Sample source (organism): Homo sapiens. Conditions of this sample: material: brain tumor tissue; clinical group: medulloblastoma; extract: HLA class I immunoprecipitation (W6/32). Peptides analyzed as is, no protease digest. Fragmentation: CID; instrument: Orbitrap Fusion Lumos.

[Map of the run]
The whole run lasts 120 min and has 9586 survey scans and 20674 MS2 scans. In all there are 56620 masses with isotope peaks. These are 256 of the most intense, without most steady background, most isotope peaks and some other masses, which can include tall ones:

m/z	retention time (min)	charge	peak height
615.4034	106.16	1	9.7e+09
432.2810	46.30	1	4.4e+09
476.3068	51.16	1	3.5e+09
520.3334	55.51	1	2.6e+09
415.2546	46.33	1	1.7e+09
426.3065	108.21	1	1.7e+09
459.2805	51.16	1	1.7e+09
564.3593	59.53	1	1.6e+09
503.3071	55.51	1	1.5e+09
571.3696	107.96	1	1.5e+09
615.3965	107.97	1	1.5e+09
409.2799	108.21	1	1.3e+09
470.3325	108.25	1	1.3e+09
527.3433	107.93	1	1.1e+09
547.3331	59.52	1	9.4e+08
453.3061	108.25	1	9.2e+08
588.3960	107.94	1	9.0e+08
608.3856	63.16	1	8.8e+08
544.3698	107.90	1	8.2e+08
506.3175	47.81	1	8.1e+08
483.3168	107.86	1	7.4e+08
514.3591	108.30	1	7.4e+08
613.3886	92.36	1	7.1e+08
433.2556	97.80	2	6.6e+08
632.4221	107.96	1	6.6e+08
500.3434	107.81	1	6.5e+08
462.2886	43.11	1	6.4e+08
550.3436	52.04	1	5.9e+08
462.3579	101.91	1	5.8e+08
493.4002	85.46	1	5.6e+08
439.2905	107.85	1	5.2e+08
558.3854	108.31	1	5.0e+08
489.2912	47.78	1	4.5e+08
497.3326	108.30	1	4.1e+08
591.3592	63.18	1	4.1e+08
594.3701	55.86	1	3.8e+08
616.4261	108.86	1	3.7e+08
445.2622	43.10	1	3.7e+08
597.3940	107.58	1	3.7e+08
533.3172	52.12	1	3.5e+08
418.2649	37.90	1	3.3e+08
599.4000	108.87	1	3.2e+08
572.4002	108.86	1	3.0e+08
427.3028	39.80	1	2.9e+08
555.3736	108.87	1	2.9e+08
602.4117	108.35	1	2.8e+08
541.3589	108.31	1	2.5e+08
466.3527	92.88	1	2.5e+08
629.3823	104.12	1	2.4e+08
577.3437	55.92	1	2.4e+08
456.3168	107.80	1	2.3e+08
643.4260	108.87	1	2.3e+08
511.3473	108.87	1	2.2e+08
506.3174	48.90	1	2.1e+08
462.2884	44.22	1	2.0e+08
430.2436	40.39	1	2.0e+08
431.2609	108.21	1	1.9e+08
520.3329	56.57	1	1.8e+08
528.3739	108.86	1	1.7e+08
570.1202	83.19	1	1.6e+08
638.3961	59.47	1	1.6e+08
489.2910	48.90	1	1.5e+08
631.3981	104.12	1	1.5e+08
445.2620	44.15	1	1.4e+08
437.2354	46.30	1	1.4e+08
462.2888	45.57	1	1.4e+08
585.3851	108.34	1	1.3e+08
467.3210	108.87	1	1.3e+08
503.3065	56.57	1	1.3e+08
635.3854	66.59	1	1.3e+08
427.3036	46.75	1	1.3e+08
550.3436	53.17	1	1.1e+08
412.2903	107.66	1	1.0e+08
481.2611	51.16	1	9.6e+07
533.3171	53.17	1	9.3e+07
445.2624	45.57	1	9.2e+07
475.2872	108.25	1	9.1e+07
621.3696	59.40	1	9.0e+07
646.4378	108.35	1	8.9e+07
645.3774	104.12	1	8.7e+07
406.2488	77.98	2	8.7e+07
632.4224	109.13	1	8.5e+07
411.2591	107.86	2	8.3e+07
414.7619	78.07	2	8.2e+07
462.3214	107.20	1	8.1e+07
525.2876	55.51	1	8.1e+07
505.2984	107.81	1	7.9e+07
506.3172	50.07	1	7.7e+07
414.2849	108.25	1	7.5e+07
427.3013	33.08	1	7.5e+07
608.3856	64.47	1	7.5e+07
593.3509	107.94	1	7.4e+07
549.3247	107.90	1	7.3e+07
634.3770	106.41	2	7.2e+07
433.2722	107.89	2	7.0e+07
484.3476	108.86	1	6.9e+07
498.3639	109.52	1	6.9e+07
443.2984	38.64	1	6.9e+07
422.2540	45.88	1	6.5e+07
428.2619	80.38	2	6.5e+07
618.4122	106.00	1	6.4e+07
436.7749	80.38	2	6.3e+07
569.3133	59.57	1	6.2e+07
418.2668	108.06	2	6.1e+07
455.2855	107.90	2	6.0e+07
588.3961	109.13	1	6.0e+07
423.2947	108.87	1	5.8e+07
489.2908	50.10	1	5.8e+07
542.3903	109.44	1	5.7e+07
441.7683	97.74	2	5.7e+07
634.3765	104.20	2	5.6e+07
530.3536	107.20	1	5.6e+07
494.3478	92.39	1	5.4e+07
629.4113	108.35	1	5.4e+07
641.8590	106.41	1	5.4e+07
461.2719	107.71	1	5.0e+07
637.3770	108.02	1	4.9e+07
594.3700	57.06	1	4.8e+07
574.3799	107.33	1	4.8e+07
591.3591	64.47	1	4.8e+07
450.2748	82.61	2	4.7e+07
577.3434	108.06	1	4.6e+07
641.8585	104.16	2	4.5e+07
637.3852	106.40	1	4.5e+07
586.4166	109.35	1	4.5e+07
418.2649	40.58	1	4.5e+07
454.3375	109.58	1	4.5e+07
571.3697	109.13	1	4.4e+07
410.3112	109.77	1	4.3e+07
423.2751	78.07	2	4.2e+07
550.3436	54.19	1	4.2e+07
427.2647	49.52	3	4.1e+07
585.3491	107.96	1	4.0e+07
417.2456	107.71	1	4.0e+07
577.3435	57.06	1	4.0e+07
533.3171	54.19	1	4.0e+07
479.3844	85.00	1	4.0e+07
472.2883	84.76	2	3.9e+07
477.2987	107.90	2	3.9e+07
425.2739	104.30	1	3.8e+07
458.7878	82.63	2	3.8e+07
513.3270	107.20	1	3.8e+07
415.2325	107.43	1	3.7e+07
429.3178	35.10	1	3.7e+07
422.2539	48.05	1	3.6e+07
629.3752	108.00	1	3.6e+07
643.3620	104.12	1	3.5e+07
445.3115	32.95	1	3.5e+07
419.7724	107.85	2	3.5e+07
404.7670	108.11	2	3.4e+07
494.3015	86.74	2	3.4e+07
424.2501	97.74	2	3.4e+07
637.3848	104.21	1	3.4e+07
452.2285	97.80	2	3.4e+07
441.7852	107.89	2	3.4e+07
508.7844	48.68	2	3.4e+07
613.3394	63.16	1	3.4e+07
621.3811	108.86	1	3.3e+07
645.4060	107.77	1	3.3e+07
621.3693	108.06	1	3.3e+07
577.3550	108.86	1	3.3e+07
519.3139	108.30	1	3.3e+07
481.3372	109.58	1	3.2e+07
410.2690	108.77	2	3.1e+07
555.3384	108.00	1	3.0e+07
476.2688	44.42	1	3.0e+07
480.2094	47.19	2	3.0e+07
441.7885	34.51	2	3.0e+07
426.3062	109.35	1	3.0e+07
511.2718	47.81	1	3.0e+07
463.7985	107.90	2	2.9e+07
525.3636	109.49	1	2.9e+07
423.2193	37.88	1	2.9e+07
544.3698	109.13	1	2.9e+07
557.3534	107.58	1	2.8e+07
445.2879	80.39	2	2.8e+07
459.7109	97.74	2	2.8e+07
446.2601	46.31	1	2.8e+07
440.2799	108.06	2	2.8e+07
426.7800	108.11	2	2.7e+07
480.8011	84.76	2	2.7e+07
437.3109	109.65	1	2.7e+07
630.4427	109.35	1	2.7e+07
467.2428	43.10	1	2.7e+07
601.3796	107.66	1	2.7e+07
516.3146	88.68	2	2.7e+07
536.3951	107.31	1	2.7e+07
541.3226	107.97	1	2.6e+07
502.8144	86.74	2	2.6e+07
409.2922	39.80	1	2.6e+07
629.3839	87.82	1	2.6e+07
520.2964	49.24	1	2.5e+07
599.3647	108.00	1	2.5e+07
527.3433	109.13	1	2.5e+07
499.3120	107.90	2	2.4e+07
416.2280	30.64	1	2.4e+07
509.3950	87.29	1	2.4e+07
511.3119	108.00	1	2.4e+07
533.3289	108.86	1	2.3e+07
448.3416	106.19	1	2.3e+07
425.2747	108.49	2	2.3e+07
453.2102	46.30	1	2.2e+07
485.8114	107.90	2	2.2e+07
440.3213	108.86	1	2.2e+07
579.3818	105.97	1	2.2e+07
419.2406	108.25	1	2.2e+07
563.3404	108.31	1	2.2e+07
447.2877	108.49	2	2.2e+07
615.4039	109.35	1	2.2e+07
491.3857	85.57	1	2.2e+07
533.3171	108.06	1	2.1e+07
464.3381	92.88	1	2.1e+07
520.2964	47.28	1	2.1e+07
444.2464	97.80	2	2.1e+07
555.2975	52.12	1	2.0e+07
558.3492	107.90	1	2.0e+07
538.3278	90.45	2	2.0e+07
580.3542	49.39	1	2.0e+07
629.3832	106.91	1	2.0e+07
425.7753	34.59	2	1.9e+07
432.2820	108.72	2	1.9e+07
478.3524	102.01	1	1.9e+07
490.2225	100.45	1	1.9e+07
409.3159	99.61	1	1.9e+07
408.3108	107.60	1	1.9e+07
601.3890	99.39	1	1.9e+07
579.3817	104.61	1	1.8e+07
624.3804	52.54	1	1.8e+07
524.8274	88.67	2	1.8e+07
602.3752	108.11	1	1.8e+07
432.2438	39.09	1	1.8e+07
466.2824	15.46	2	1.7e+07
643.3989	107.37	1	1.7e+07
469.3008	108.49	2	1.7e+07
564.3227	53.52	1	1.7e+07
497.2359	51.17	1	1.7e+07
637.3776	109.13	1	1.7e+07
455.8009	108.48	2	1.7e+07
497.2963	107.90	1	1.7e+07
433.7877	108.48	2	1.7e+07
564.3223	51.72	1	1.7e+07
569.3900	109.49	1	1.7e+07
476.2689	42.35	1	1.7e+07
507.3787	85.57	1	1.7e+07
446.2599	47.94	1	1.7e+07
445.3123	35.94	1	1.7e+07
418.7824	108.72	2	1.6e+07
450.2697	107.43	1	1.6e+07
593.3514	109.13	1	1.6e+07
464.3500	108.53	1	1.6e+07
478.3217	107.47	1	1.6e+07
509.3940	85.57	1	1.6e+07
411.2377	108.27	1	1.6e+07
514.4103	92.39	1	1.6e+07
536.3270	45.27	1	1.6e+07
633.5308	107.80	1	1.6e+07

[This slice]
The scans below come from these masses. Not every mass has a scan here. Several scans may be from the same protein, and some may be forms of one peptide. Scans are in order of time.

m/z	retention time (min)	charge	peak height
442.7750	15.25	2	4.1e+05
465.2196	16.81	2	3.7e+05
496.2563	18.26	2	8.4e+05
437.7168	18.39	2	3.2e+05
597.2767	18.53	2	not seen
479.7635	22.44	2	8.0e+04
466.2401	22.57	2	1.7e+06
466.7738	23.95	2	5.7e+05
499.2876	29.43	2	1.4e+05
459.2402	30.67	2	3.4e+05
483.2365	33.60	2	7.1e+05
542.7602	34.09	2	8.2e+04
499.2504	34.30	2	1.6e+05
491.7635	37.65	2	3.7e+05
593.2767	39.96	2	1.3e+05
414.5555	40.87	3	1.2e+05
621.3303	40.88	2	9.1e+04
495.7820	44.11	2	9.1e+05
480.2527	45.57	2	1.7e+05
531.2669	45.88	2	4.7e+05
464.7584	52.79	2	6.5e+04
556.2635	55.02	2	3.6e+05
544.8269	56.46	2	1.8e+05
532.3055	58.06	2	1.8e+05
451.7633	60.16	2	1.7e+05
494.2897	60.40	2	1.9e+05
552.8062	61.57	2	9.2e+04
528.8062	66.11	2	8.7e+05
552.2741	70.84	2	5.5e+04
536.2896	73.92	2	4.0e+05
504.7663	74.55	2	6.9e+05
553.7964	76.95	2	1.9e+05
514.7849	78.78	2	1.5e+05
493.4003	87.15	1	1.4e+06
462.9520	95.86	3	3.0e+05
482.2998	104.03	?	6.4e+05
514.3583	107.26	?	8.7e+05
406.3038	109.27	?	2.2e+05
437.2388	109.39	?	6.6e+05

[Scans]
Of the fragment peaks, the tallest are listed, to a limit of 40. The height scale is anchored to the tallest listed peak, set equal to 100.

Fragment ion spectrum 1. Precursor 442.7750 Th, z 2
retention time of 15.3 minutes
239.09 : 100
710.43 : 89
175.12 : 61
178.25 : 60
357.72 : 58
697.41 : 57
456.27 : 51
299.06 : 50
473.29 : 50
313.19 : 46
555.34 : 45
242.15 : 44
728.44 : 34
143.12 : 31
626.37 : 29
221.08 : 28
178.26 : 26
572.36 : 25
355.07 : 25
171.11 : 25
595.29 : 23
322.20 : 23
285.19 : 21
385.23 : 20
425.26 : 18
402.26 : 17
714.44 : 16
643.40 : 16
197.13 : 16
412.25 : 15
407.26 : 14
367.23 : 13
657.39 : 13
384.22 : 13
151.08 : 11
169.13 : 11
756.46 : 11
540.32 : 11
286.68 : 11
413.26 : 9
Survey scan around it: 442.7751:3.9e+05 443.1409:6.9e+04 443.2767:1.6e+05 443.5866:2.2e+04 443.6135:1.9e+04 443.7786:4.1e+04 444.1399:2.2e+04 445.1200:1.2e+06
Best candidate: AVAAVAARR
Chance of being right: 0.99
Protein: Neutral alpha-glucosidase AB (GANAB, Q14697)
Identified fragments:
m/z 143.12: a2
m/z 171.11: b2
m/z 175.12: y1
m/z 242.15: b3
m/z 285.19: a4
m/z 286.68: y5 2+
m/z 313.19: b4
m/z 322.20: y6 2+
m/z 357.72: y7 2+
m/z 385.23: y3-NH3
m/z 402.26: y3
m/z 407.26: y8 2+
m/z 412.25: b5
m/z 456.27: y4-NH3
m/z 473.29: y4
m/z 555.34: y5-NH3
m/z 572.36: y5
m/z 626.37: y6-NH3
m/z 643.40: y6
m/z 697.41: y7-NH3
m/z 710.43: b8
m/z 714.44: y7

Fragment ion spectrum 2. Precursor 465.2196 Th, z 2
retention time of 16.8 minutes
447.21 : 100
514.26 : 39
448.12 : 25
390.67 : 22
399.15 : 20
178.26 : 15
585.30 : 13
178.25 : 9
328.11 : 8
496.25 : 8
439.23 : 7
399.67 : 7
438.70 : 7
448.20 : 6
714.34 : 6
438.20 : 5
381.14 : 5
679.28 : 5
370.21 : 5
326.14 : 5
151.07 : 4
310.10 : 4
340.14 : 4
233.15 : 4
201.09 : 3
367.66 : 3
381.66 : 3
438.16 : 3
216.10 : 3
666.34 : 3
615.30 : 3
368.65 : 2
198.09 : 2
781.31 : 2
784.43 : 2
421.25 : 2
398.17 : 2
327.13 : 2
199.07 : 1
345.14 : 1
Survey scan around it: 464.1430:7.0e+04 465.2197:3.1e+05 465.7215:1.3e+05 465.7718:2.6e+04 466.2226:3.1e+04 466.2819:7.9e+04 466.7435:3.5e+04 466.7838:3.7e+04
Best candidate: QSEAGSHTL
Chance of being right: 0.85
Next best: QSEAGSHTI, probability 0.15
Leucine and isoleucine cannot be told apart here.
Protein: HLA class I histocompatibility antigen, B alpha chain (HLA-B, P01889) (or a close relative)
Identified fragments (best match):
m/z 198.09: b2-H2O
m/z 199.07: b2-NH3
m/z 201.09: internal EA
m/z 216.10: b2
m/z 233.15: y2
m/z 326.14: internal SHT
m/z 327.13: b3-H2O
m/z 328.11: b3-NH3
m/z 340.14: b7-H2O 2+
m/z 345.14: b3
m/z 370.21: y3
m/z 390.67: b8-H2O 2+
m/z 398.17: b4-H2O
m/z 399.15: b4-NH3
m/z 399.67: b8 2+
m/z 439.23: y4-H2O
m/z 496.25: y5-H2O
m/z 514.26: y5
m/z 585.30: y6
m/z 679.28: b7-H2O
m/z 714.34: y7
m/z 781.31: b8-NH3

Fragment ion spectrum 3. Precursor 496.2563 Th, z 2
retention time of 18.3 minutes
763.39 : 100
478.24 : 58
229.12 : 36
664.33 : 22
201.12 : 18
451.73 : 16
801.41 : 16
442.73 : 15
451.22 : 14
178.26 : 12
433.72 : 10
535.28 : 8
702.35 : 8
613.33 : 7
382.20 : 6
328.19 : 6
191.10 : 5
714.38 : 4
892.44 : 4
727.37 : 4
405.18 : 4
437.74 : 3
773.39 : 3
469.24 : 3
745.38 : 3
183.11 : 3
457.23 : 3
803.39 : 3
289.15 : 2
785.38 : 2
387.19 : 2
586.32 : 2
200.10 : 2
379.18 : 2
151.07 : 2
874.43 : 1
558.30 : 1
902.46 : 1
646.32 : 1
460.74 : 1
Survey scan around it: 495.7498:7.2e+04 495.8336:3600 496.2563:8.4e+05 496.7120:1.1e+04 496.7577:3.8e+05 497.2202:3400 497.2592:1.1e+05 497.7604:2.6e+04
Best candidate: VEVERTSTA
Chance of being right: 0.99
Protein: C-Maf-inducing protein (CMIP, Q8IY22)
Identified fragments:
m/z 191.10: y2
m/z 201.12: a2
m/z 229.12: b2
m/z 328.19: b3
m/z 379.18: y4
m/z 382.20: y7 2+
m/z 442.73: b8-H2O 2+
m/z 451.73: b8 2+
m/z 457.23: b4
m/z 535.28: y5
m/z 613.33: b5
m/z 646.32: y6-H2O
m/z 664.33: y6
m/z 714.38: b6
m/z 745.38: y7-H2O
m/z 763.39: y7
m/z 801.41: b7
m/z 874.43: y8-H2O
m/z 892.44: y8
m/z 902.46: b8
Probable co-eluting peptide: KEM[Oxidation]PTVAQA, 2+, precursor 495.75. Ions: y3 289.15, b3 405.18, y6 586.32, b6 702.35, b7 773.39

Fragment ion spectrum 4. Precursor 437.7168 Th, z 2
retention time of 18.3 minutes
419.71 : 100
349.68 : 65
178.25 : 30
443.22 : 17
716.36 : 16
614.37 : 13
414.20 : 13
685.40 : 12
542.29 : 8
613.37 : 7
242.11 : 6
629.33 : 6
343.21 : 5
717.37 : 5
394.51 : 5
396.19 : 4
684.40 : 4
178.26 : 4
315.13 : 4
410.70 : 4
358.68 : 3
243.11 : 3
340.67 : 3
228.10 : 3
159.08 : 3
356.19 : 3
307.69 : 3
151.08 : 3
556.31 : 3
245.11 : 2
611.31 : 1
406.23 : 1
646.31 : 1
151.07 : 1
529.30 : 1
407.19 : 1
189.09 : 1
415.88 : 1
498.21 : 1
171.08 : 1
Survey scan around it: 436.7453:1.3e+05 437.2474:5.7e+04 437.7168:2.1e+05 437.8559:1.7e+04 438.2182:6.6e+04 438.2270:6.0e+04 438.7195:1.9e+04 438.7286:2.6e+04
Best candidate: ASSSVSISH
Chance of being right: 0.99
Protein: Lamin-B1 (LMNB1, P20700)
Identified fragments:
m/z 159.08: b2
m/z 228.10: b3-H2O
m/z 243.11: y2
m/z 315.13: b4-H2O
m/z 349.68: y7-H2O 2+
m/z 356.19: y3
m/z 358.68: y7 2+
m/z 414.20: b5-H2O
m/z 443.22: y4
m/z 542.29: y5
m/z 611.31: y6-H2O
m/z 629.33: y6
m/z 716.36: y7

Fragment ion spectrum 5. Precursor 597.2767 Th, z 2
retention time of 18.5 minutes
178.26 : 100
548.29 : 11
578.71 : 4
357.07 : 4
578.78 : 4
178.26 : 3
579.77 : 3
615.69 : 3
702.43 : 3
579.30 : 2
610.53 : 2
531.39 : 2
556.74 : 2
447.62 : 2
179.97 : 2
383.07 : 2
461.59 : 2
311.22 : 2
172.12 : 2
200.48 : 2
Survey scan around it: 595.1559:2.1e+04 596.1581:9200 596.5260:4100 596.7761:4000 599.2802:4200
Best candidate: unassigned

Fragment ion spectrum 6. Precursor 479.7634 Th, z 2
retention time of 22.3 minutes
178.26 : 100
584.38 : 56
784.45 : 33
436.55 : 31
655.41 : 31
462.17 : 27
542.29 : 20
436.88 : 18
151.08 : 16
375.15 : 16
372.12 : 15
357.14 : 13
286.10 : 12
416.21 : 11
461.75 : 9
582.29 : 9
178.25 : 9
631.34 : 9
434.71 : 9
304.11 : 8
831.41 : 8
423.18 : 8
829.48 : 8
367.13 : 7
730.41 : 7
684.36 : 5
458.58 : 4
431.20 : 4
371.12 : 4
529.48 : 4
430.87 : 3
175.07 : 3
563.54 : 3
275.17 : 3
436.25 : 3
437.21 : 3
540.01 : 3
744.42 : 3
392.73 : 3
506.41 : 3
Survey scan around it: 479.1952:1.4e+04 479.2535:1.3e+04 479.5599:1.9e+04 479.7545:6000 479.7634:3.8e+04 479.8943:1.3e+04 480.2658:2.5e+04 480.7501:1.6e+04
Best candidate: SSEAPLVQK
Chance of being right: 0.99
Protein: Nesprin-2 (SYNE2, Q8WXH0)
Identified fragments:
m/z 175.07: b2
m/z 275.17: y2
m/z 286.10: b3-H2O
m/z 304.11: b3
m/z 357.14: b4-H2O
m/z 375.15: b4
m/z 392.73: y7 2+
m/z 436.25: y8 2+
m/z 584.38: y5
m/z 655.41: y6
m/z 684.36: b7
m/z 784.45: y7

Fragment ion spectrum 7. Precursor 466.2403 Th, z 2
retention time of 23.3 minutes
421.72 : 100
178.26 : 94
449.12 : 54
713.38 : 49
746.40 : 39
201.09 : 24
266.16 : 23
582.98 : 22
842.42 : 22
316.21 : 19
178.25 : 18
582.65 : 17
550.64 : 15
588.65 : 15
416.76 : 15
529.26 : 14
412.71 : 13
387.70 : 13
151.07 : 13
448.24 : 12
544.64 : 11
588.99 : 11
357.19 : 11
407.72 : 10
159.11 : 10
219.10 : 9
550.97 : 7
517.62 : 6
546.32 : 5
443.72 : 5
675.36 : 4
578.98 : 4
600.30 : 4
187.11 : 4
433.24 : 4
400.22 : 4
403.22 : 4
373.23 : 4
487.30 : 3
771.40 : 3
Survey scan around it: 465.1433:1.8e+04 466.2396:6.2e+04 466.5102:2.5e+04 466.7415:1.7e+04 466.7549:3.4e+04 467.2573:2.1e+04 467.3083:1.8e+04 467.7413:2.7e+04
Best candidate: KEAAEAIEA
Chance of being right: 0.80
Next best: other, probability 0.20
Identified fragments:
m/z 201.09: y2-H2O
m/z 219.10: y2
m/z 357.19: b7 2+
m/z 400.22: b4
m/z 403.22: y4
m/z 412.71: b8-H2O 2+
m/z 421.72: b8 2+
m/z 529.26: b5
m/z 600.30: b6
m/z 713.38: b7
m/z 842.42: b8

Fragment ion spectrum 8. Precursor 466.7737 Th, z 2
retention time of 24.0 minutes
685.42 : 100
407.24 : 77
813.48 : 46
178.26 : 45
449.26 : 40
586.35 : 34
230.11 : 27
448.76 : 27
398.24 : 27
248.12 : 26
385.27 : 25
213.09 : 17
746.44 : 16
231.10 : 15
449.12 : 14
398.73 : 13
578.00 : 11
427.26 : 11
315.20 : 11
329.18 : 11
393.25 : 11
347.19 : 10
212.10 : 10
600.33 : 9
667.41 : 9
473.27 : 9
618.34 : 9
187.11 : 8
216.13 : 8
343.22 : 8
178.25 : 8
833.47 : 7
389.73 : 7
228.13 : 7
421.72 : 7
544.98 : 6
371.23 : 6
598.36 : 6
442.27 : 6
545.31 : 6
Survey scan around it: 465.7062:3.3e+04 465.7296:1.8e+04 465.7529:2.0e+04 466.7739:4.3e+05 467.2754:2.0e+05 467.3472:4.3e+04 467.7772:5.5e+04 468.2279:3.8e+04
Best candidate: VSKGTLVQT
Chance of being right: 0.99
Protein: Histone H1.4 (H1-4, P10412) (or a close relative)
Identified fragments:
m/z 187.11: b2
m/z 216.13: internal SK
m/z 228.13: b5-H2O 2+
m/z 230.11: y2-H2O
m/z 231.10: y2-NH3
m/z 248.12: y2
m/z 315.20: b3
m/z 329.18: y3-H2O
m/z 343.22: b7 2+
m/z 347.19: y3
m/z 371.23: internal GTLV
m/z 398.24: b8-H2O 2+
m/z 398.73: b8-NH3 2+
m/z 407.24: b8 2+
m/z 442.27: y4-H2O
m/z 473.27: b5
m/z 586.35: b6
m/z 600.33: y6-H2O
m/z 618.34: y6
m/z 667.41: b7-H2O
m/z 685.42: b7
m/z 746.44: y7
m/z 813.48: b8
m/z 833.47: y8

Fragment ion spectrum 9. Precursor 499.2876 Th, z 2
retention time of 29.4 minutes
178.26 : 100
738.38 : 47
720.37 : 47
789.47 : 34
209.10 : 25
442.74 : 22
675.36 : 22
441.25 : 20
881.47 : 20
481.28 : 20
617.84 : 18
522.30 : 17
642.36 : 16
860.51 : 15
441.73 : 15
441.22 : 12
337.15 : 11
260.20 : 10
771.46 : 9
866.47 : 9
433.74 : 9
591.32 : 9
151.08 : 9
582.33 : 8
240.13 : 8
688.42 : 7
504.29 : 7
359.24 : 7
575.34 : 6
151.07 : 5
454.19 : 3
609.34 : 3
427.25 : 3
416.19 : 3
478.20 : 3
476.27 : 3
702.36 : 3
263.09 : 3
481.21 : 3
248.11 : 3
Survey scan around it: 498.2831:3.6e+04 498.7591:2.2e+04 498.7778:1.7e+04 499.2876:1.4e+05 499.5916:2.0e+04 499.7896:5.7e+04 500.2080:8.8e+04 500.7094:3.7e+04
Best candidate: HATIVSEKL
Chance of being right: 0.99
Protein: MAL-like protein (MALL, Q13021)
Identified fragments:
m/z 209.10: b2
m/z 260.20: y2
m/z 433.74: b8 2+
m/z 476.27: y4
m/z 504.29: b5-H2O
m/z 522.30: b5
m/z 575.34: y5
m/z 591.32: b6-H2O
m/z 609.34: b6
m/z 688.42: y6
m/z 720.37: b7-H2O
m/z 738.38: b7
m/z 771.46: y7-H2O
m/z 789.47: y7
m/z 860.51: y8
m/z 866.47: b8

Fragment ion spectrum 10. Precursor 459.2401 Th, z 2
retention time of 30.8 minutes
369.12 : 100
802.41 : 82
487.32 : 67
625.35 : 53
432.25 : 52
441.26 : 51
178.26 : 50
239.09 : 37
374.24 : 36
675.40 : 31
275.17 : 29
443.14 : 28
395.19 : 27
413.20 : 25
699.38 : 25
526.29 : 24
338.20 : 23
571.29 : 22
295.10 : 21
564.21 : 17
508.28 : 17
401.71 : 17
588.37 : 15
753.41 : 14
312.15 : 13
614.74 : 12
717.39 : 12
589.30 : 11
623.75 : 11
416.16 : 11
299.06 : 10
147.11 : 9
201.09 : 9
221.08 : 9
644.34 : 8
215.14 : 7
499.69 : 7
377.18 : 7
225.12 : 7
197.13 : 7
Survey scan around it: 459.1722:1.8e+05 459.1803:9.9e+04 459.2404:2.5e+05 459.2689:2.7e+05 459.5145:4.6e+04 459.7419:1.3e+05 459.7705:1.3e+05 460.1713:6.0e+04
Best candidate: AEKPAFGTP
Chance of being right: 0.99
Protein: Rho GTPase-activating protein 17 (ARHGAP17, Q68EM7)
Identified fragments:
m/z 201.09: b2
m/z 312.15: b3-NH3
m/z 401.71: b8 2+
m/z 571.29: y6-H2O
m/z 589.30: y6
m/z 644.34: b6
m/z 699.38: y7-H2O
m/z 717.39: y7
m/z 802.41: b8

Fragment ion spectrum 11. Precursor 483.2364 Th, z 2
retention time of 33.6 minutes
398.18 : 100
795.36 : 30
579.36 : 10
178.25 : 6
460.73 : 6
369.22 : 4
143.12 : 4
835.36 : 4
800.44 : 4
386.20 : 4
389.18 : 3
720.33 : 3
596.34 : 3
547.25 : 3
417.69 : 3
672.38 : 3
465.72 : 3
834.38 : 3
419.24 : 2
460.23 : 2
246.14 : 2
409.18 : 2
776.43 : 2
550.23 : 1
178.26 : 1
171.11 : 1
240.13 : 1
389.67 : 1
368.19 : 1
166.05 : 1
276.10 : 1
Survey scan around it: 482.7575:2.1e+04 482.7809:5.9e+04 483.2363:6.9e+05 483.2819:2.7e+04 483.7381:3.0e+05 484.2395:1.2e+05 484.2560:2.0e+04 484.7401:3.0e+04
Best candidate: GIPEHADNL
Chance of being right: 0.90
Protein: Neutral alpha-glucosidase AB (GANAB, Q14697)
Identified fragments:
m/z 143.12: a2
m/z 171.11: b2
m/z 246.14: y2
m/z 389.18: y7-H2O 2+
m/z 389.67: y7-NH3 2+
m/z 398.18: y7 2+
m/z 409.18: b8-NH3 2+
m/z 417.69: b8 2+
m/z 550.23: internal PEHAD
m/z 720.33: b7
m/z 795.36: y7
m/z 834.38: b8

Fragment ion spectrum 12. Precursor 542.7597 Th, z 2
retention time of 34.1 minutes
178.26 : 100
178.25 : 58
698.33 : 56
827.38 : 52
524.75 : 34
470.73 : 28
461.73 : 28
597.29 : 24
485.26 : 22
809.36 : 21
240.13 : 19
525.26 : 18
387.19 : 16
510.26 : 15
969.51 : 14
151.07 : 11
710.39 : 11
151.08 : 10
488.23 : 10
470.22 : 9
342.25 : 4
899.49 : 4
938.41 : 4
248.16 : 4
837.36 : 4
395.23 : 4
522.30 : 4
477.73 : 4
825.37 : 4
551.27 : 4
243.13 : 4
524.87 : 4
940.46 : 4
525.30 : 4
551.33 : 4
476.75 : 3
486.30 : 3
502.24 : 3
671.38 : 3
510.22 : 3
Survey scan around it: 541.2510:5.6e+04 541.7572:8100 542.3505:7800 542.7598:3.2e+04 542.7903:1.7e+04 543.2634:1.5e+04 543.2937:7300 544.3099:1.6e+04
Best candidate: GSIETSDFTK
Chance of being right: 0.99
Protein: Ubiquitin-conjugating enzyme E2 J2 (UBE2J2, Q8N2K1)
Identified fragments:
m/z 240.13: b3-H2O
m/z 243.13: internal IE
m/z 248.16: y2
m/z 387.19: b4
m/z 395.23: y3
m/z 461.73: y8-H2O 2+
m/z 470.22: b5-H2O
m/z 470.73: y8 2+
m/z 488.23: b5
m/z 510.26: y4
m/z 597.29: y5
m/z 698.33: y6
m/z 809.36: y7-H2O
m/z 827.38: y7
m/z 837.36: b8
m/z 938.41: b9
m/z 940.46: y8

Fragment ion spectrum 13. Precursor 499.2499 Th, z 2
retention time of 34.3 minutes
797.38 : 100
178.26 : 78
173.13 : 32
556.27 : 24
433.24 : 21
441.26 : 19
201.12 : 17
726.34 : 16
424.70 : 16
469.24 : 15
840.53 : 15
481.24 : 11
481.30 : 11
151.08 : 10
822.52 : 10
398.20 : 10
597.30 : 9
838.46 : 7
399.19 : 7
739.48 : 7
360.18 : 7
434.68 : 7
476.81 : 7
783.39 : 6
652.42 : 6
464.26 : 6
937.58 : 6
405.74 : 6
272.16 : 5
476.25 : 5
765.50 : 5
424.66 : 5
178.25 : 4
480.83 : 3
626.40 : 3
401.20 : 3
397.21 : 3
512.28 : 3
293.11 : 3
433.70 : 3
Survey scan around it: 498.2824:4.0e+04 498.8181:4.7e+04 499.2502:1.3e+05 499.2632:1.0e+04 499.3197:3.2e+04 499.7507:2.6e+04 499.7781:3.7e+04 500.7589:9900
Best candidate: SIAEQAHEL
Chance of being right: 0.99
Protein: Protein phosphatase PTC7 homolog (PPTC7, Q8NI37)
Identified fragments:
m/z 173.13: a2
m/z 201.12: b2
m/z 272.16: b3
m/z 360.18: b7-H2O 2+
m/z 398.20: y3
m/z 399.19: y7 2+
m/z 401.20: b4
m/z 424.70: b8-H2O 2+
m/z 433.70: b8 2+
m/z 469.24: y4
m/z 597.30: y5
m/z 726.34: y6
m/z 797.38: y7
Probable co-eluting peptide: RTIAPIIGR, 2+, precursor 498.82. Ions: y6 626.40, b6 652.42, y7 739.48, b7 765.50, b8 822.52, y8 840.53

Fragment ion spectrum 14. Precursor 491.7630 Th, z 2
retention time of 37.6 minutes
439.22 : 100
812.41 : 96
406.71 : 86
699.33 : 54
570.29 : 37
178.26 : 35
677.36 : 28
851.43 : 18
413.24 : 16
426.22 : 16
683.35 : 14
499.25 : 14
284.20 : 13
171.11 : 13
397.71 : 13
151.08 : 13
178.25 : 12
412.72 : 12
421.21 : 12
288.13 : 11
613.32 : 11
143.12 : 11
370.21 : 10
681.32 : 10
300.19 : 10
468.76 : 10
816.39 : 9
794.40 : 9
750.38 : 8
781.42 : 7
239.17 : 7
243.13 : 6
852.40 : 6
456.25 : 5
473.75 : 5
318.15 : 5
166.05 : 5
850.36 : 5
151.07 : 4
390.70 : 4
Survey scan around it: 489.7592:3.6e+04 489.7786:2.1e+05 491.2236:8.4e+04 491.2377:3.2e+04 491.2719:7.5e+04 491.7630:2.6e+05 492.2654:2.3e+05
Best candidate: AVIEAEHTL
Chance of being right: 0.99
Protein: ATP-dependent RNA helicase A (DHX9, Q08211)
Identified fragments:
m/z 143.12: a2
m/z 171.11: b2
m/z 243.13: internal IE
m/z 284.20: b3
m/z 370.21: y3
m/z 397.71: y7-H2O 2+
m/z 406.71: y7 2+
m/z 413.24: b4
m/z 426.22: b8 2+
m/z 456.25: y8 2+
m/z 499.25: y4
m/z 570.29: y5
m/z 613.32: b6
m/z 681.32: y6-H2O
m/z 699.33: y6
m/z 750.38: b7
m/z 794.40: y7-H2O
m/z 812.41: y7
m/z 851.43: b8

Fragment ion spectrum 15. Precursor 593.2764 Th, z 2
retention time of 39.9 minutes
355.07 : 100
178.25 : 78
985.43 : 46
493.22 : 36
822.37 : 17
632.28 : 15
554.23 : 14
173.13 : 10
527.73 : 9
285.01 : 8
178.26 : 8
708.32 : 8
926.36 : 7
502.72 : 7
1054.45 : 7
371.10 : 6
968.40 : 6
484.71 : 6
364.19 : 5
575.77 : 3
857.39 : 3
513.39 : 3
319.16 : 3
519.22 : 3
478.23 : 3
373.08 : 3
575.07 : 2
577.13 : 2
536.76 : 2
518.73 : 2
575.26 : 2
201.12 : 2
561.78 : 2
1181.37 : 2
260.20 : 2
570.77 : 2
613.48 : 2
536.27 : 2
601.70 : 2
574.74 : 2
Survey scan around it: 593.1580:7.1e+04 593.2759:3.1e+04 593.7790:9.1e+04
Best candidate: SIYNGDM[Oxidation]EKI
Chance of being right: 0.99
Protein: BCL2/adenovirus E1B 19 kDa protein-interacting protein 3 (BNIP3, Q12983)
Identified fragments:
m/z 173.13: a2
m/z 201.12: b2
m/z 260.20: y2
m/z 364.19: b3
m/z 478.23: b4
m/z 484.71: y8-NH3 2+
m/z 493.22: y8 2+
m/z 518.73: b9-H2O 2+
m/z 519.22: b9-NH3 2+
m/z 527.73: b9 2+
m/z 536.27: y4
m/z 708.32: y6
m/z 822.37: y7
m/z 926.36: b8
m/z 968.40: y8-NH3
m/z 985.43: y8
m/z 1054.45: b9

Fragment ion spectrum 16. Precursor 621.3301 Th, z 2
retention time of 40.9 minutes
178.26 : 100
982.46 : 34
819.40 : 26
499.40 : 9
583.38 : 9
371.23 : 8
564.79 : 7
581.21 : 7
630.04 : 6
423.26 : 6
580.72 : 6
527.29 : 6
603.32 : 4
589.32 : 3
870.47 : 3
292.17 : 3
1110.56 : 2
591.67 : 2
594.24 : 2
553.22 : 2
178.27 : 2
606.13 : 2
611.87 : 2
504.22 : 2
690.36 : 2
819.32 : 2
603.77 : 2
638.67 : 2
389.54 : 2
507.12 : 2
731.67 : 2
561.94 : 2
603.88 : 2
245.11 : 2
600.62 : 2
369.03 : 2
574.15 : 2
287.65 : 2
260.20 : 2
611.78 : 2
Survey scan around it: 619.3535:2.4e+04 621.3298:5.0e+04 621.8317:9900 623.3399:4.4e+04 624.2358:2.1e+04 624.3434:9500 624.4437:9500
Best candidate: RQIEYEYKL
Chance of being right: 0.99
Protein: Lamin-B1 (LMNB1, P20700)
Identified fragments:
m/z 260.20: y2
m/z 423.26: y3
m/z 527.29: b4
m/z 690.36: b5
m/z 819.40: b6
m/z 982.46: b7
m/z 1110.56: b8

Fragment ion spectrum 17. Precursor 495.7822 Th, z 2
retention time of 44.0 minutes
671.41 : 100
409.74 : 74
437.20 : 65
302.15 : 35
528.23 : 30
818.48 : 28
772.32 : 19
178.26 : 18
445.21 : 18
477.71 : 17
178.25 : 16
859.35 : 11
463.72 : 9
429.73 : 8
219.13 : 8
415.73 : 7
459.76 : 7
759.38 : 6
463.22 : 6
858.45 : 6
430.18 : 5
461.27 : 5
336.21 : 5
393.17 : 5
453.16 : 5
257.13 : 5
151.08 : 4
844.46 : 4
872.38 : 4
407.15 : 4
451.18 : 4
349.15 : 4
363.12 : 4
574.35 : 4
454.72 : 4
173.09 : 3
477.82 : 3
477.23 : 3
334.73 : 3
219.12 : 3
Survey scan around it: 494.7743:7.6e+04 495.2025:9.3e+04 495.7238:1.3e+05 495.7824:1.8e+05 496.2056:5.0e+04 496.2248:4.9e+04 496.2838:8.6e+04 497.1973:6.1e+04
Best candidate: ATFPLSVQK
Chance of being right: 0.99
Protein: Probable ATP-dependent RNA helicase DDX6 (DDX6, P26196)
Identified fragments:
m/z 173.09: b2
m/z 302.15: b3-H2O
m/z 336.21: y6 2+
m/z 409.74: y7 2+
m/z 461.27: y4
m/z 574.35: y5
m/z 671.41: y6
m/z 818.48: y7
m/z 844.46: b8

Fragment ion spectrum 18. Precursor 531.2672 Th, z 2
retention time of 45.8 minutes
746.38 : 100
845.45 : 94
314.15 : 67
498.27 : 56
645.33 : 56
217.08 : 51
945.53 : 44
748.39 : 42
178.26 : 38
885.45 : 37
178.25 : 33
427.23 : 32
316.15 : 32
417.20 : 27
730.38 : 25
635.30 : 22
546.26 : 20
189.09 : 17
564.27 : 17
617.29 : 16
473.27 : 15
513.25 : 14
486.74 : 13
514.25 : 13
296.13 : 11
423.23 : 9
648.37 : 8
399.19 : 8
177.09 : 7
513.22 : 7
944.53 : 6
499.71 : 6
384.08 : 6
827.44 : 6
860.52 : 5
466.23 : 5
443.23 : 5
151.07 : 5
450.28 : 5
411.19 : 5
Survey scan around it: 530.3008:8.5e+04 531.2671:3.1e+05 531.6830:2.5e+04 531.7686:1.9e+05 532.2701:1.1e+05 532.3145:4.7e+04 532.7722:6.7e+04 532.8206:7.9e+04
Best candidate: SEVTFALHSA
Chance of being right: 0.99
Protein: Angio-associated migratory cell protein (AAMP, Q13685)
Identified fragments:
m/z 177.09: y2
m/z 189.09: a2
m/z 217.08: b2
m/z 296.13: y3-H2O
m/z 314.15: y3
m/z 316.15: b3
m/z 399.19: b4-H2O
m/z 417.20: b4
m/z 423.23: y8 2+
m/z 427.23: y4
m/z 443.23: b8 2+
m/z 486.74: b9 2+
m/z 498.27: y5
m/z 546.26: b5-H2O
m/z 564.27: b5
m/z 617.29: b6-H2O
m/z 635.30: b6
m/z 645.33: y6
m/z 730.38: b7-H2O
m/z 746.38: y7
m/z 748.39: b7
m/z 827.44: y8-H2O
m/z 845.45: y8
m/z 885.45: b8

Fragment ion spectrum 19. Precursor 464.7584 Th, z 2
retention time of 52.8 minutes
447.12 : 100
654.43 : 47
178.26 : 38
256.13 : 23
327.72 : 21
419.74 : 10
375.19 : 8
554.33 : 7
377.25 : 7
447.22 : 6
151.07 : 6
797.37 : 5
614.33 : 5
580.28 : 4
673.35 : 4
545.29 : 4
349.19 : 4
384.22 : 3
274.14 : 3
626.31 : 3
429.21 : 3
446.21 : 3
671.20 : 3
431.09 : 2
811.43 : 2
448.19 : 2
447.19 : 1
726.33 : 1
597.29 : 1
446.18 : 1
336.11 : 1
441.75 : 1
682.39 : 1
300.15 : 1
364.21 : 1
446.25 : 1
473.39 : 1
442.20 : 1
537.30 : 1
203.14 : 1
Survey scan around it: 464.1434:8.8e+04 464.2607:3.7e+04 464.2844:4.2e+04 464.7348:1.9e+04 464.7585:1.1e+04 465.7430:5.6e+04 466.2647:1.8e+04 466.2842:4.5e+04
Best candidate: GVVQGLQEV
Chance of being right: 0.90
Protein: L-serine dehydratase/L-threonine deaminase (SDS, P20132)
Identified fragments:
m/z 375.19: y3
m/z 384.22: b4
m/z 537.30: b6-NH3
m/z 545.29: y5
m/z 554.33: b6
m/z 673.35: y6
m/z 682.39: b7
m/z 811.43: b8

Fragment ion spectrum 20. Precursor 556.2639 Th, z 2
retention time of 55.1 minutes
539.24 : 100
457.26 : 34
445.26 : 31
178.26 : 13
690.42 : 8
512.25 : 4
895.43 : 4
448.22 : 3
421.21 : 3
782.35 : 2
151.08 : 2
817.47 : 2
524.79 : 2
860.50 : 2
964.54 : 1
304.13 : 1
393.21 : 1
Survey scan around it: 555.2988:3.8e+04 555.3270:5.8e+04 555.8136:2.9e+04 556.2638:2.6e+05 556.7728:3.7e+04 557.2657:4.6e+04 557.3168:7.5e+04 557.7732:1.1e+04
Best candidate: unknown

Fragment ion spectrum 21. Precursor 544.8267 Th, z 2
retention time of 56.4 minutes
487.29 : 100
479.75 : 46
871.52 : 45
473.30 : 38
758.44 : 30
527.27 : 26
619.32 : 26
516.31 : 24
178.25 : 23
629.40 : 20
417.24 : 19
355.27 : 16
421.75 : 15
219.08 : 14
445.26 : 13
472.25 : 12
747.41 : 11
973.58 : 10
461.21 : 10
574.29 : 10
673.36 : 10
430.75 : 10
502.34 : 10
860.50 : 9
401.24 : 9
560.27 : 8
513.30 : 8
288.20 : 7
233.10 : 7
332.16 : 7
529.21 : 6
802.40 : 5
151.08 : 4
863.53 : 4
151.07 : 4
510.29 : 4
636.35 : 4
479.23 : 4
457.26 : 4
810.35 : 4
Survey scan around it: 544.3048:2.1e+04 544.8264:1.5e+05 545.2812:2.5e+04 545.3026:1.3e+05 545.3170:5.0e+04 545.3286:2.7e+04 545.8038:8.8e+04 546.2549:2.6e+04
Best candidate: RESVFKLLP
Chance of being right: 0.95
Protein: Acidic leucine-rich nuclear phosphoprotein 32 family member B (ANP32B, Q92688)
Identified fragments:
m/z 355.27: internal KLL
m/z 421.75: b7-H2O 2+
m/z 430.75: b7 2+
m/z 472.25: b4
m/z 487.29: b8 2+
m/z 502.34: internal FKLL
m/z 619.32: b5
m/z 747.41: b6
m/z 860.50: b7
m/z 973.58: b8
Probable co-eluting peptide: AM[Oxidation]IELVERL, 2+, precursor 545.30. Ions: b2 219.08, y2 288.20, b3 332.16, y3 417.24, b4 461.21, y4 516.31, b5 574.29, y5 629.40, b6 673.36, y6 758.44, b7 802.40, y7 871.52

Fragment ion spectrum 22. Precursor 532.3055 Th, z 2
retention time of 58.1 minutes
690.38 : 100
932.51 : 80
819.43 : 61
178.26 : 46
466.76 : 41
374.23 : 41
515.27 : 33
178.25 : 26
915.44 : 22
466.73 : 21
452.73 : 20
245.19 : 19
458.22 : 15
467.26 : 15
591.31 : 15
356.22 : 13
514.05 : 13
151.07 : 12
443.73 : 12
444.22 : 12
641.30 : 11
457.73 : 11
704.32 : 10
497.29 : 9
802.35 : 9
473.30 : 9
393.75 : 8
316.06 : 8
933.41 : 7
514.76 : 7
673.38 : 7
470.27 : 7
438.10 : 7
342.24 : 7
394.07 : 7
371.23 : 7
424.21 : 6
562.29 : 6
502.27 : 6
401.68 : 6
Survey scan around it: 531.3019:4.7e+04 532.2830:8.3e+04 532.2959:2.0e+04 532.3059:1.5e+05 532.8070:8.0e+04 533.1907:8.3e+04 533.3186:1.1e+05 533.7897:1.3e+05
Best candidate: KVYEAVELL
Chance of being right: 0.99
Protein: Gem-associated protein 5 (GEMIN5, Q8TEQ6)
Identified fragments:
m/z 245.19: y2
m/z 356.22: y3-H2O
m/z 374.23: y3
m/z 473.30: y4
m/z 502.27: b4-H2O
m/z 591.31: b5
m/z 673.38: y6
m/z 690.38: b6
m/z 819.43: b7
m/z 932.51: b8

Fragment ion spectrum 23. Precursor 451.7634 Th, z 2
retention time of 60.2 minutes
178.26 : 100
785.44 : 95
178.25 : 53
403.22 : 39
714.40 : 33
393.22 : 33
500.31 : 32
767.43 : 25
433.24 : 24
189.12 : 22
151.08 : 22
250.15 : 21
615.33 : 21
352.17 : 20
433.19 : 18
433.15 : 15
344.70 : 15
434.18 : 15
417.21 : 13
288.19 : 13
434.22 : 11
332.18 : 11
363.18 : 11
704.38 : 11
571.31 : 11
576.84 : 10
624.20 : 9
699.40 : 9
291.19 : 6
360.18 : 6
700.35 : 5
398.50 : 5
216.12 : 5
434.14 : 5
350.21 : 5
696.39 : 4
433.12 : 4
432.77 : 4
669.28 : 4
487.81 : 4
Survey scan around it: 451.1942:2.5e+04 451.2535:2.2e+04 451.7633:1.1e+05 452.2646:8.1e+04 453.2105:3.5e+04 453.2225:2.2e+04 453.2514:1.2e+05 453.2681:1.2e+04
Best candidate: VVTSLDVAV
Chance of being right: 0.99
Protein: GPI-anchor transamidase component GPAA1 (GPAA1, O43292)
Identified fragments:
m/z 189.12: y2
m/z 288.19: y3
m/z 403.22: y4
m/z 500.31: b5
m/z 615.33: b6
m/z 696.39: b7-H2O
m/z 704.38: y7
m/z 714.40: b7
m/z 767.43: b8-H2O
m/z 785.44: b8

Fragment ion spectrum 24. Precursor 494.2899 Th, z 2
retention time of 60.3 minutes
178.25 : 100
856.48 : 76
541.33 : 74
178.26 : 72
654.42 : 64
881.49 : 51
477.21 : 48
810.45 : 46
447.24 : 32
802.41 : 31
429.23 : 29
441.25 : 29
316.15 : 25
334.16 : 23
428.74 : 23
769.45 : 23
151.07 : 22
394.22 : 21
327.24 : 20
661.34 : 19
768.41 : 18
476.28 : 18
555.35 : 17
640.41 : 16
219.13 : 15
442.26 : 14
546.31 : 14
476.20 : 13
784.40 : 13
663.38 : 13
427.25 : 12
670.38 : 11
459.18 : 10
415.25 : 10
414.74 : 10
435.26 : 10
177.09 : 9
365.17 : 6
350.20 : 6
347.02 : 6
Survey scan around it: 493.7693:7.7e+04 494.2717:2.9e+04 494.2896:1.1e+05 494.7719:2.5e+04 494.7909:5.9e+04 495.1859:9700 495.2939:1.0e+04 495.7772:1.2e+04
Best candidate: KVVDVLDSI
Chance of being right: 0.99
Protein: Carbonic anhydrase 2 (CA2, P00918)
Identified fragments:
m/z 219.13: y2
m/z 316.15: y3-H2O
m/z 327.24: b3
m/z 334.16: y3
m/z 428.74: b8 2+
m/z 429.23: y4-H2O
m/z 442.26: b4
m/z 447.24: y4
m/z 541.33: b5
m/z 546.31: y5
m/z 654.42: b6
m/z 661.34: y6
m/z 769.45: b7
m/z 856.48: b8

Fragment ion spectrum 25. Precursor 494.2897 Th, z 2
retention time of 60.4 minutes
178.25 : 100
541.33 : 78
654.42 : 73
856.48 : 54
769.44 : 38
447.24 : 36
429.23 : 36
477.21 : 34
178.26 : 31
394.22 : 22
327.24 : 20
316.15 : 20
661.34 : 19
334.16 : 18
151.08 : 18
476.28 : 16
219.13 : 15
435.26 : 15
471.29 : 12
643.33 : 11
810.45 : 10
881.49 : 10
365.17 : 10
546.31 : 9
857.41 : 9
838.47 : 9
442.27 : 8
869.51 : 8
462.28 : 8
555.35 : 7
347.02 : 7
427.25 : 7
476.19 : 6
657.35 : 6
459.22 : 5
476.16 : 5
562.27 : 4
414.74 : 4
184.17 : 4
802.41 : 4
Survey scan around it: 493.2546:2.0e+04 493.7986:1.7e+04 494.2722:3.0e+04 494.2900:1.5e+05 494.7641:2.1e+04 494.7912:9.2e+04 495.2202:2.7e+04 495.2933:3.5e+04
The same precursor as scan 24 and at about the same time. The peaks in common include scan 24's b6, b7, b8, y2, y3, y4, y5 and y6.
Best candidate: KVVDVLDSI
Chance of being right: 0.99
Protein: Carbonic anhydrase 2 (CA2, P00918)
Identified fragments:
m/z 219.13: y2
m/z 316.15: y3-H2O
m/z 327.24: b3
m/z 334.16: y3
m/z 427.25: internal VDVL
m/z 429.23: y4-H2O
m/z 442.27: b4
m/z 447.24: y4
m/z 541.33: b5
m/z 546.31: y5
m/z 643.33: y6-H2O
m/z 654.42: b6
m/z 661.34: y6
m/z 769.44: b7
m/z 838.47: b8-H2O
m/z 856.48: b8

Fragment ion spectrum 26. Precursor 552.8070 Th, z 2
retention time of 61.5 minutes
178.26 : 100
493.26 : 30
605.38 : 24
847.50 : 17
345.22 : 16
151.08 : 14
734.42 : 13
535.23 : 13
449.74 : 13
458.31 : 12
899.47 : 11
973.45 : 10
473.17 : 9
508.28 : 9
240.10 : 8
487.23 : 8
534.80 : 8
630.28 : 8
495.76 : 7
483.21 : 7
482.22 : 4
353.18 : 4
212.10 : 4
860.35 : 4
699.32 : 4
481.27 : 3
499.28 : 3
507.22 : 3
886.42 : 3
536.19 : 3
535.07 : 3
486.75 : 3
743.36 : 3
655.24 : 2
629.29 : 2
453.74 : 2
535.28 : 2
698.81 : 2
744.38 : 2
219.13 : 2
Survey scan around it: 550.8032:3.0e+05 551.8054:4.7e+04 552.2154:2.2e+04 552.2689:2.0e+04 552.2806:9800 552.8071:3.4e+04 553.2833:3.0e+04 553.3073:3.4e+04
Best candidate: QELEFLRVA
Chance of being right: 0.99
Protein: Ski oncogene (SKI, P12755)
Identified fragments:
m/z 240.10: b2-H2O
m/z 345.22: y3
m/z 353.18: b3-H2O
m/z 449.74: b7-H2O 2+
m/z 458.31: y4
m/z 482.22: b4-H2O
m/z 483.21: b4-NH3
m/z 499.28: b8-H2O 2+
m/z 508.28: b8 2+
m/z 605.38: y5
m/z 629.29: b5-H2O
m/z 630.28: b5-NH3
m/z 734.42: y6
m/z 743.36: b6-NH3
m/z 847.50: y7
m/z 899.47: b7-NH3

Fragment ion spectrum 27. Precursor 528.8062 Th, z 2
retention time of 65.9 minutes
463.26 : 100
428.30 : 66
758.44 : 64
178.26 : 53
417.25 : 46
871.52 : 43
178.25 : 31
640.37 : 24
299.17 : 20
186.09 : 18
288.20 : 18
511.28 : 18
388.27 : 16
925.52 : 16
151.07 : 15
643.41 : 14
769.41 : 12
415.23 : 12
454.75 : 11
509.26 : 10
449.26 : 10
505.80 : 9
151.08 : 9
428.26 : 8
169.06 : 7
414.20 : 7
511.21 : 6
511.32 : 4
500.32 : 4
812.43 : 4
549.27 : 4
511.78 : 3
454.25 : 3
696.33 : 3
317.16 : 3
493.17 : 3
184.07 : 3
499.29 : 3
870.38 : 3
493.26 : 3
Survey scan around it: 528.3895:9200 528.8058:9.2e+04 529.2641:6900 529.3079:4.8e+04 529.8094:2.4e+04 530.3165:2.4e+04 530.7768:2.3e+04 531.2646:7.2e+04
Best candidate: GQIDLLERL
Chance of being right: 0.99
Protein: Adenomatous polyposis coli protein (APC, P25054)
Identified fragments:
m/z 169.06: b2-NH3
m/z 186.09: b2
m/z 288.20: y2
m/z 299.17: b3
m/z 414.20: b4
m/z 417.25: y3
m/z 454.25: b8-H2O 2+
m/z 454.75: b8-NH3 2+
m/z 463.26: b8 2+
m/z 640.37: b6
m/z 643.41: y5
m/z 758.44: y6
m/z 769.41: b7
m/z 871.52: y7
m/z 925.52: b8

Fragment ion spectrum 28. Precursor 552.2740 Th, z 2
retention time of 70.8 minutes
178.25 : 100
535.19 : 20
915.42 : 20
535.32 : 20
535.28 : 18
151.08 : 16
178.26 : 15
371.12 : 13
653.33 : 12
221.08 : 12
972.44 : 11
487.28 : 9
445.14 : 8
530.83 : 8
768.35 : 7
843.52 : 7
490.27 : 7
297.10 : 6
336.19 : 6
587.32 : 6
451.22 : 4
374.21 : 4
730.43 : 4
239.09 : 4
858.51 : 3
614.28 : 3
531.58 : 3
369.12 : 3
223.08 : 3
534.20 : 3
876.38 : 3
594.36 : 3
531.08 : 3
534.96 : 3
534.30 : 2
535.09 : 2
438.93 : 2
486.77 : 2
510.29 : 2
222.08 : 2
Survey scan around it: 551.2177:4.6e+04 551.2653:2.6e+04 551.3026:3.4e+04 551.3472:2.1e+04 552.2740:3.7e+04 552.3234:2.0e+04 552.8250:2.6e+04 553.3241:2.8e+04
Best candidate: KVFDYDFGL
Chance of being right: 0.99
Protein: Multiple C2 and transmembrane domain-containing protein 1 (MCTP1, Q6DN14)
Identified fragments:
m/z 336.19: y3
m/z 451.22: y4
m/z 490.27: b4
m/z 614.28: y5
m/z 653.33: b5
m/z 768.35: b6
m/z 876.38: y7
m/z 915.42: b7
m/z 972.44: b8

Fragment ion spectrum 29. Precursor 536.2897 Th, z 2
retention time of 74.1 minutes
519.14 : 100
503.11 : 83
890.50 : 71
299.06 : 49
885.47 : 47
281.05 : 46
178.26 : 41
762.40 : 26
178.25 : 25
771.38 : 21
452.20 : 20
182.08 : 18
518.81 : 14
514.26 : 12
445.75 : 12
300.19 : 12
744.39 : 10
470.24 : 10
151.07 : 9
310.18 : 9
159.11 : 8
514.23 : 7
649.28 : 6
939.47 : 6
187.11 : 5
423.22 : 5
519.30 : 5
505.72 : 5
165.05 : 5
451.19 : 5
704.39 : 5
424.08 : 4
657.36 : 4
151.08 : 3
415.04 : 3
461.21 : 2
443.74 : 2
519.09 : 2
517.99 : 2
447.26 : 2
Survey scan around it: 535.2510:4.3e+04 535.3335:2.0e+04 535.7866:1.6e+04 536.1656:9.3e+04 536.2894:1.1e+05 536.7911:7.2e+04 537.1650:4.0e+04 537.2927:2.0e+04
Best candidate: SVLDSFLKY
Chance of being right: 0.99
Protein: Spatacsin (SPG11, Q96JI7)
Identified fragments:
m/z 159.11: a2
m/z 182.08: y1
m/z 187.11: b2
m/z 300.19: b3
m/z 310.18: y2
m/z 445.75: b8 2+
m/z 657.36: y5
m/z 744.39: b7-H2O
m/z 762.40: b7
m/z 885.47: y7
m/z 890.50: b8

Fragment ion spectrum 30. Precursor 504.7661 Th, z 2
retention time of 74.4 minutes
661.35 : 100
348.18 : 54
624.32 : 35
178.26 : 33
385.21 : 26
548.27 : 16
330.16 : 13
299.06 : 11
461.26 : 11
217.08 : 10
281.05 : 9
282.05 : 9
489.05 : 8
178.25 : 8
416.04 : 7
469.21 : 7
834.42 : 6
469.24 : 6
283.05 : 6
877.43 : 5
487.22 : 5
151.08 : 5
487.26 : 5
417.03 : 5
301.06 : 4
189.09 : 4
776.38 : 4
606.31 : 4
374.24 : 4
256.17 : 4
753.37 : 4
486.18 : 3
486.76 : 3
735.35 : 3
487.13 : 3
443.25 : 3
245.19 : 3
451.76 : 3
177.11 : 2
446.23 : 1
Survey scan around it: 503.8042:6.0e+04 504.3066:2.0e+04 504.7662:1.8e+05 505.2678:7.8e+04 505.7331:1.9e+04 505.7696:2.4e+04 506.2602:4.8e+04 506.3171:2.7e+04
Best candidate: GVVEYIDTL
Chance of being right: 0.99
Protein: DNA-directed RNA polymerase II subunit RPB2 (POLR2B, P30876)
Identified fragments:
m/z 189.09: internal DT-CO
m/z 217.08: internal DT
m/z 256.17: b3
m/z 330.16: y3-H2O
m/z 348.18: y3
m/z 385.21: b4
m/z 443.25: y4-H2O
m/z 461.26: y4
m/z 548.27: b5
m/z 606.31: y5-H2O
m/z 624.32: y5
m/z 661.35: b6
m/z 735.35: y6-H2O
m/z 753.37: y6
m/z 776.38: b7
m/z 834.42: y7-H2O
m/z 877.43: b8

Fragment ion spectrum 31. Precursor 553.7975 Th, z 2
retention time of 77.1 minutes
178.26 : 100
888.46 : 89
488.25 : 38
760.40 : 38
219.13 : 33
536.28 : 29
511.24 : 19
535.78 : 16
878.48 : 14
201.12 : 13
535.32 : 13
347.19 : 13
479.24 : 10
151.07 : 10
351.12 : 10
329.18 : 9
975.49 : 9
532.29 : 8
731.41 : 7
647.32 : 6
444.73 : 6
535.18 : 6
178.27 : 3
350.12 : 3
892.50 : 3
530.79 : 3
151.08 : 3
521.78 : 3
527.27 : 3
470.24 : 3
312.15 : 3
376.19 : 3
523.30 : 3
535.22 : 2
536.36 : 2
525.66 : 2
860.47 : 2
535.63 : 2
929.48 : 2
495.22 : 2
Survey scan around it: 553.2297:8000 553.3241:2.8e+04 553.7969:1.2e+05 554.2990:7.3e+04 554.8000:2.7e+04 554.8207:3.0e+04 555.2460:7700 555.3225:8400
Best candidate: DLFRDIQSL
Chance of being right: 0.99
Protein: EH domain-containing protein 4 (EHD4, Q9H223) (or a close relative)
Identified fragments:
m/z 201.12: a2
m/z 219.13: y2
m/z 329.18: y3-H2O
m/z 347.19: y3
m/z 376.19: b3
m/z 444.73: b7 2+
m/z 479.24: b8-H2O 2+
m/z 488.25: b8 2+
m/z 532.29: b4
m/z 647.32: b5
m/z 731.41: y6
m/z 760.40: b6
m/z 860.47: y7-H2O
m/z 878.48: y7
m/z 888.46: b7
m/z 975.49: b8

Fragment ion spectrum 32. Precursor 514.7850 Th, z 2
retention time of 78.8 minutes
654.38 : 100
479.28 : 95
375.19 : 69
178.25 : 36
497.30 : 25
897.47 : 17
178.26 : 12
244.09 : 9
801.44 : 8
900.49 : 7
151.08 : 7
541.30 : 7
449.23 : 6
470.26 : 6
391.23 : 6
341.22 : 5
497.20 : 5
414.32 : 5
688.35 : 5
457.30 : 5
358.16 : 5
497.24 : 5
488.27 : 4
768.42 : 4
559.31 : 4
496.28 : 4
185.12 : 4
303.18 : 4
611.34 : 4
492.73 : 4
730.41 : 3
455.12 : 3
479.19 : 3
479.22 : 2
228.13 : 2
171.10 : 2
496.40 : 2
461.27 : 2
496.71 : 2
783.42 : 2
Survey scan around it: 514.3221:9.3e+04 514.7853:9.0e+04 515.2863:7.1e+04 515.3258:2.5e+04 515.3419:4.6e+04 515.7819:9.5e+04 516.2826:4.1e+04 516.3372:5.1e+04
Best candidate: NIIEAINEL
Chance of being right: 0.99
Protein: Translation initiation factor eIF2B subunit beta (EIF2B2, P49770)
Identified fragments:
m/z 228.13: b2
m/z 244.09: internal NE
m/z 341.22: b3
m/z 358.16: y3-NH3
m/z 375.19: y3
m/z 470.26: b4
m/z 488.27: y4
m/z 541.30: b5
m/z 559.31: y5
m/z 654.38: b6
m/z 688.35: y6
m/z 768.42: b7
m/z 783.42: y7-H2O
m/z 801.44: y7
m/z 897.47: b8

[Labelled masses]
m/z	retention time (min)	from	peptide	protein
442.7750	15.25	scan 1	AVAAVAARR	GANAB
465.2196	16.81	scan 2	QSEAGSHTL	HLA-B (or a close relative)
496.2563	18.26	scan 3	VEVERTSTA	CMIP
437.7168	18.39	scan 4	ASSSVSISH	LMNB1
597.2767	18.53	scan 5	unknown	-
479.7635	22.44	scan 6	SSEAPLVQK	SYNE2
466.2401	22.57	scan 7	KEAAEAIEA (uncertain)	-
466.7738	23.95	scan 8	VSKGTLVQT	H1-4 (or a close relative)
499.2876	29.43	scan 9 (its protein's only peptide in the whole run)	HATIVSEKL	MALL (rests on one peptide)
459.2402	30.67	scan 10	AEKPAFGTP	ARHGAP17
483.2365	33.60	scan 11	GIPEHADNL	GANAB
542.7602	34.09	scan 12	GSIETSDFTK	UBE2J2
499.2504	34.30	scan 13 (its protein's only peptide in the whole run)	SIAEQAHEL	PPTC7 (rests on one peptide)
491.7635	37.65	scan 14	AVIEAEHTL	DHX9
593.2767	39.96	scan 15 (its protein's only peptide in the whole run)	SIYNGDM[Oxidation]EKI	BNIP3 (rests on one peptide)
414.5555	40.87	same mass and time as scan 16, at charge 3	RQIEYEYKL	LMNB1
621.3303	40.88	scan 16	RQIEYEYKL	LMNB1
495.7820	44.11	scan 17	ATFPLSVQK	DDX6
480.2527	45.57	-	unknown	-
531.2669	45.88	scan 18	SEVTFALHSA	AAMP
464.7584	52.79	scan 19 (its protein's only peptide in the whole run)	GVVQGLQEV	SDS (rests on one peptide)
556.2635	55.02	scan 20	unknown	-
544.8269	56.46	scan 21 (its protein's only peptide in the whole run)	RESVFKLLP	ANP32B (rests on one peptide)
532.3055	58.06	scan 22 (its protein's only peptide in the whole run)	KVYEAVELL	GEMIN5 (rests on one peptide)
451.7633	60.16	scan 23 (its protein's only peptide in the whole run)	VVTSLDVAV	GPAA1 (rests on one peptide)
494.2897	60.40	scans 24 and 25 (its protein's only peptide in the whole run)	KVVDVLDSI	CA2 (rests on one peptide)
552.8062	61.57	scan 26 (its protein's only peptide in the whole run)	QELEFLRVA	SKI (rests on one peptide)
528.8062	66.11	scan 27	GQIDLLERL	APC
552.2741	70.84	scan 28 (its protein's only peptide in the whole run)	KVFDYDFGL	MCTP1 (rests on one peptide)
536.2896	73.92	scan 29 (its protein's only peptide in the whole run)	SVLDSFLKY	SPG11 (rests on one peptide)
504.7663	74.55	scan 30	GVVEYIDTL	POLR2B
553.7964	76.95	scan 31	DLFRDIQSL	EHD4 (or a close relative)
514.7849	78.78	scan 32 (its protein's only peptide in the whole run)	NIIEAINEL	EIF2B2 (rests on one peptide)
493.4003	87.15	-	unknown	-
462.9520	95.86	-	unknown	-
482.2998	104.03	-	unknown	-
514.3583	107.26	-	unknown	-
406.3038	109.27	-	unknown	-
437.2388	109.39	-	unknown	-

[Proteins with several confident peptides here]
- Scans 1 and 11: 2 peptides of Neutral alpha-glucosidase AB (GANAB, Q14697). These scans cover residues 3-11 and 258-266 of its 944 residues.
- Scans 4 and 16: 2 peptides of Lamin-B1 (LMNB1, P20700). These scans cover residues 234-242 and 426-434 of its 586 residues.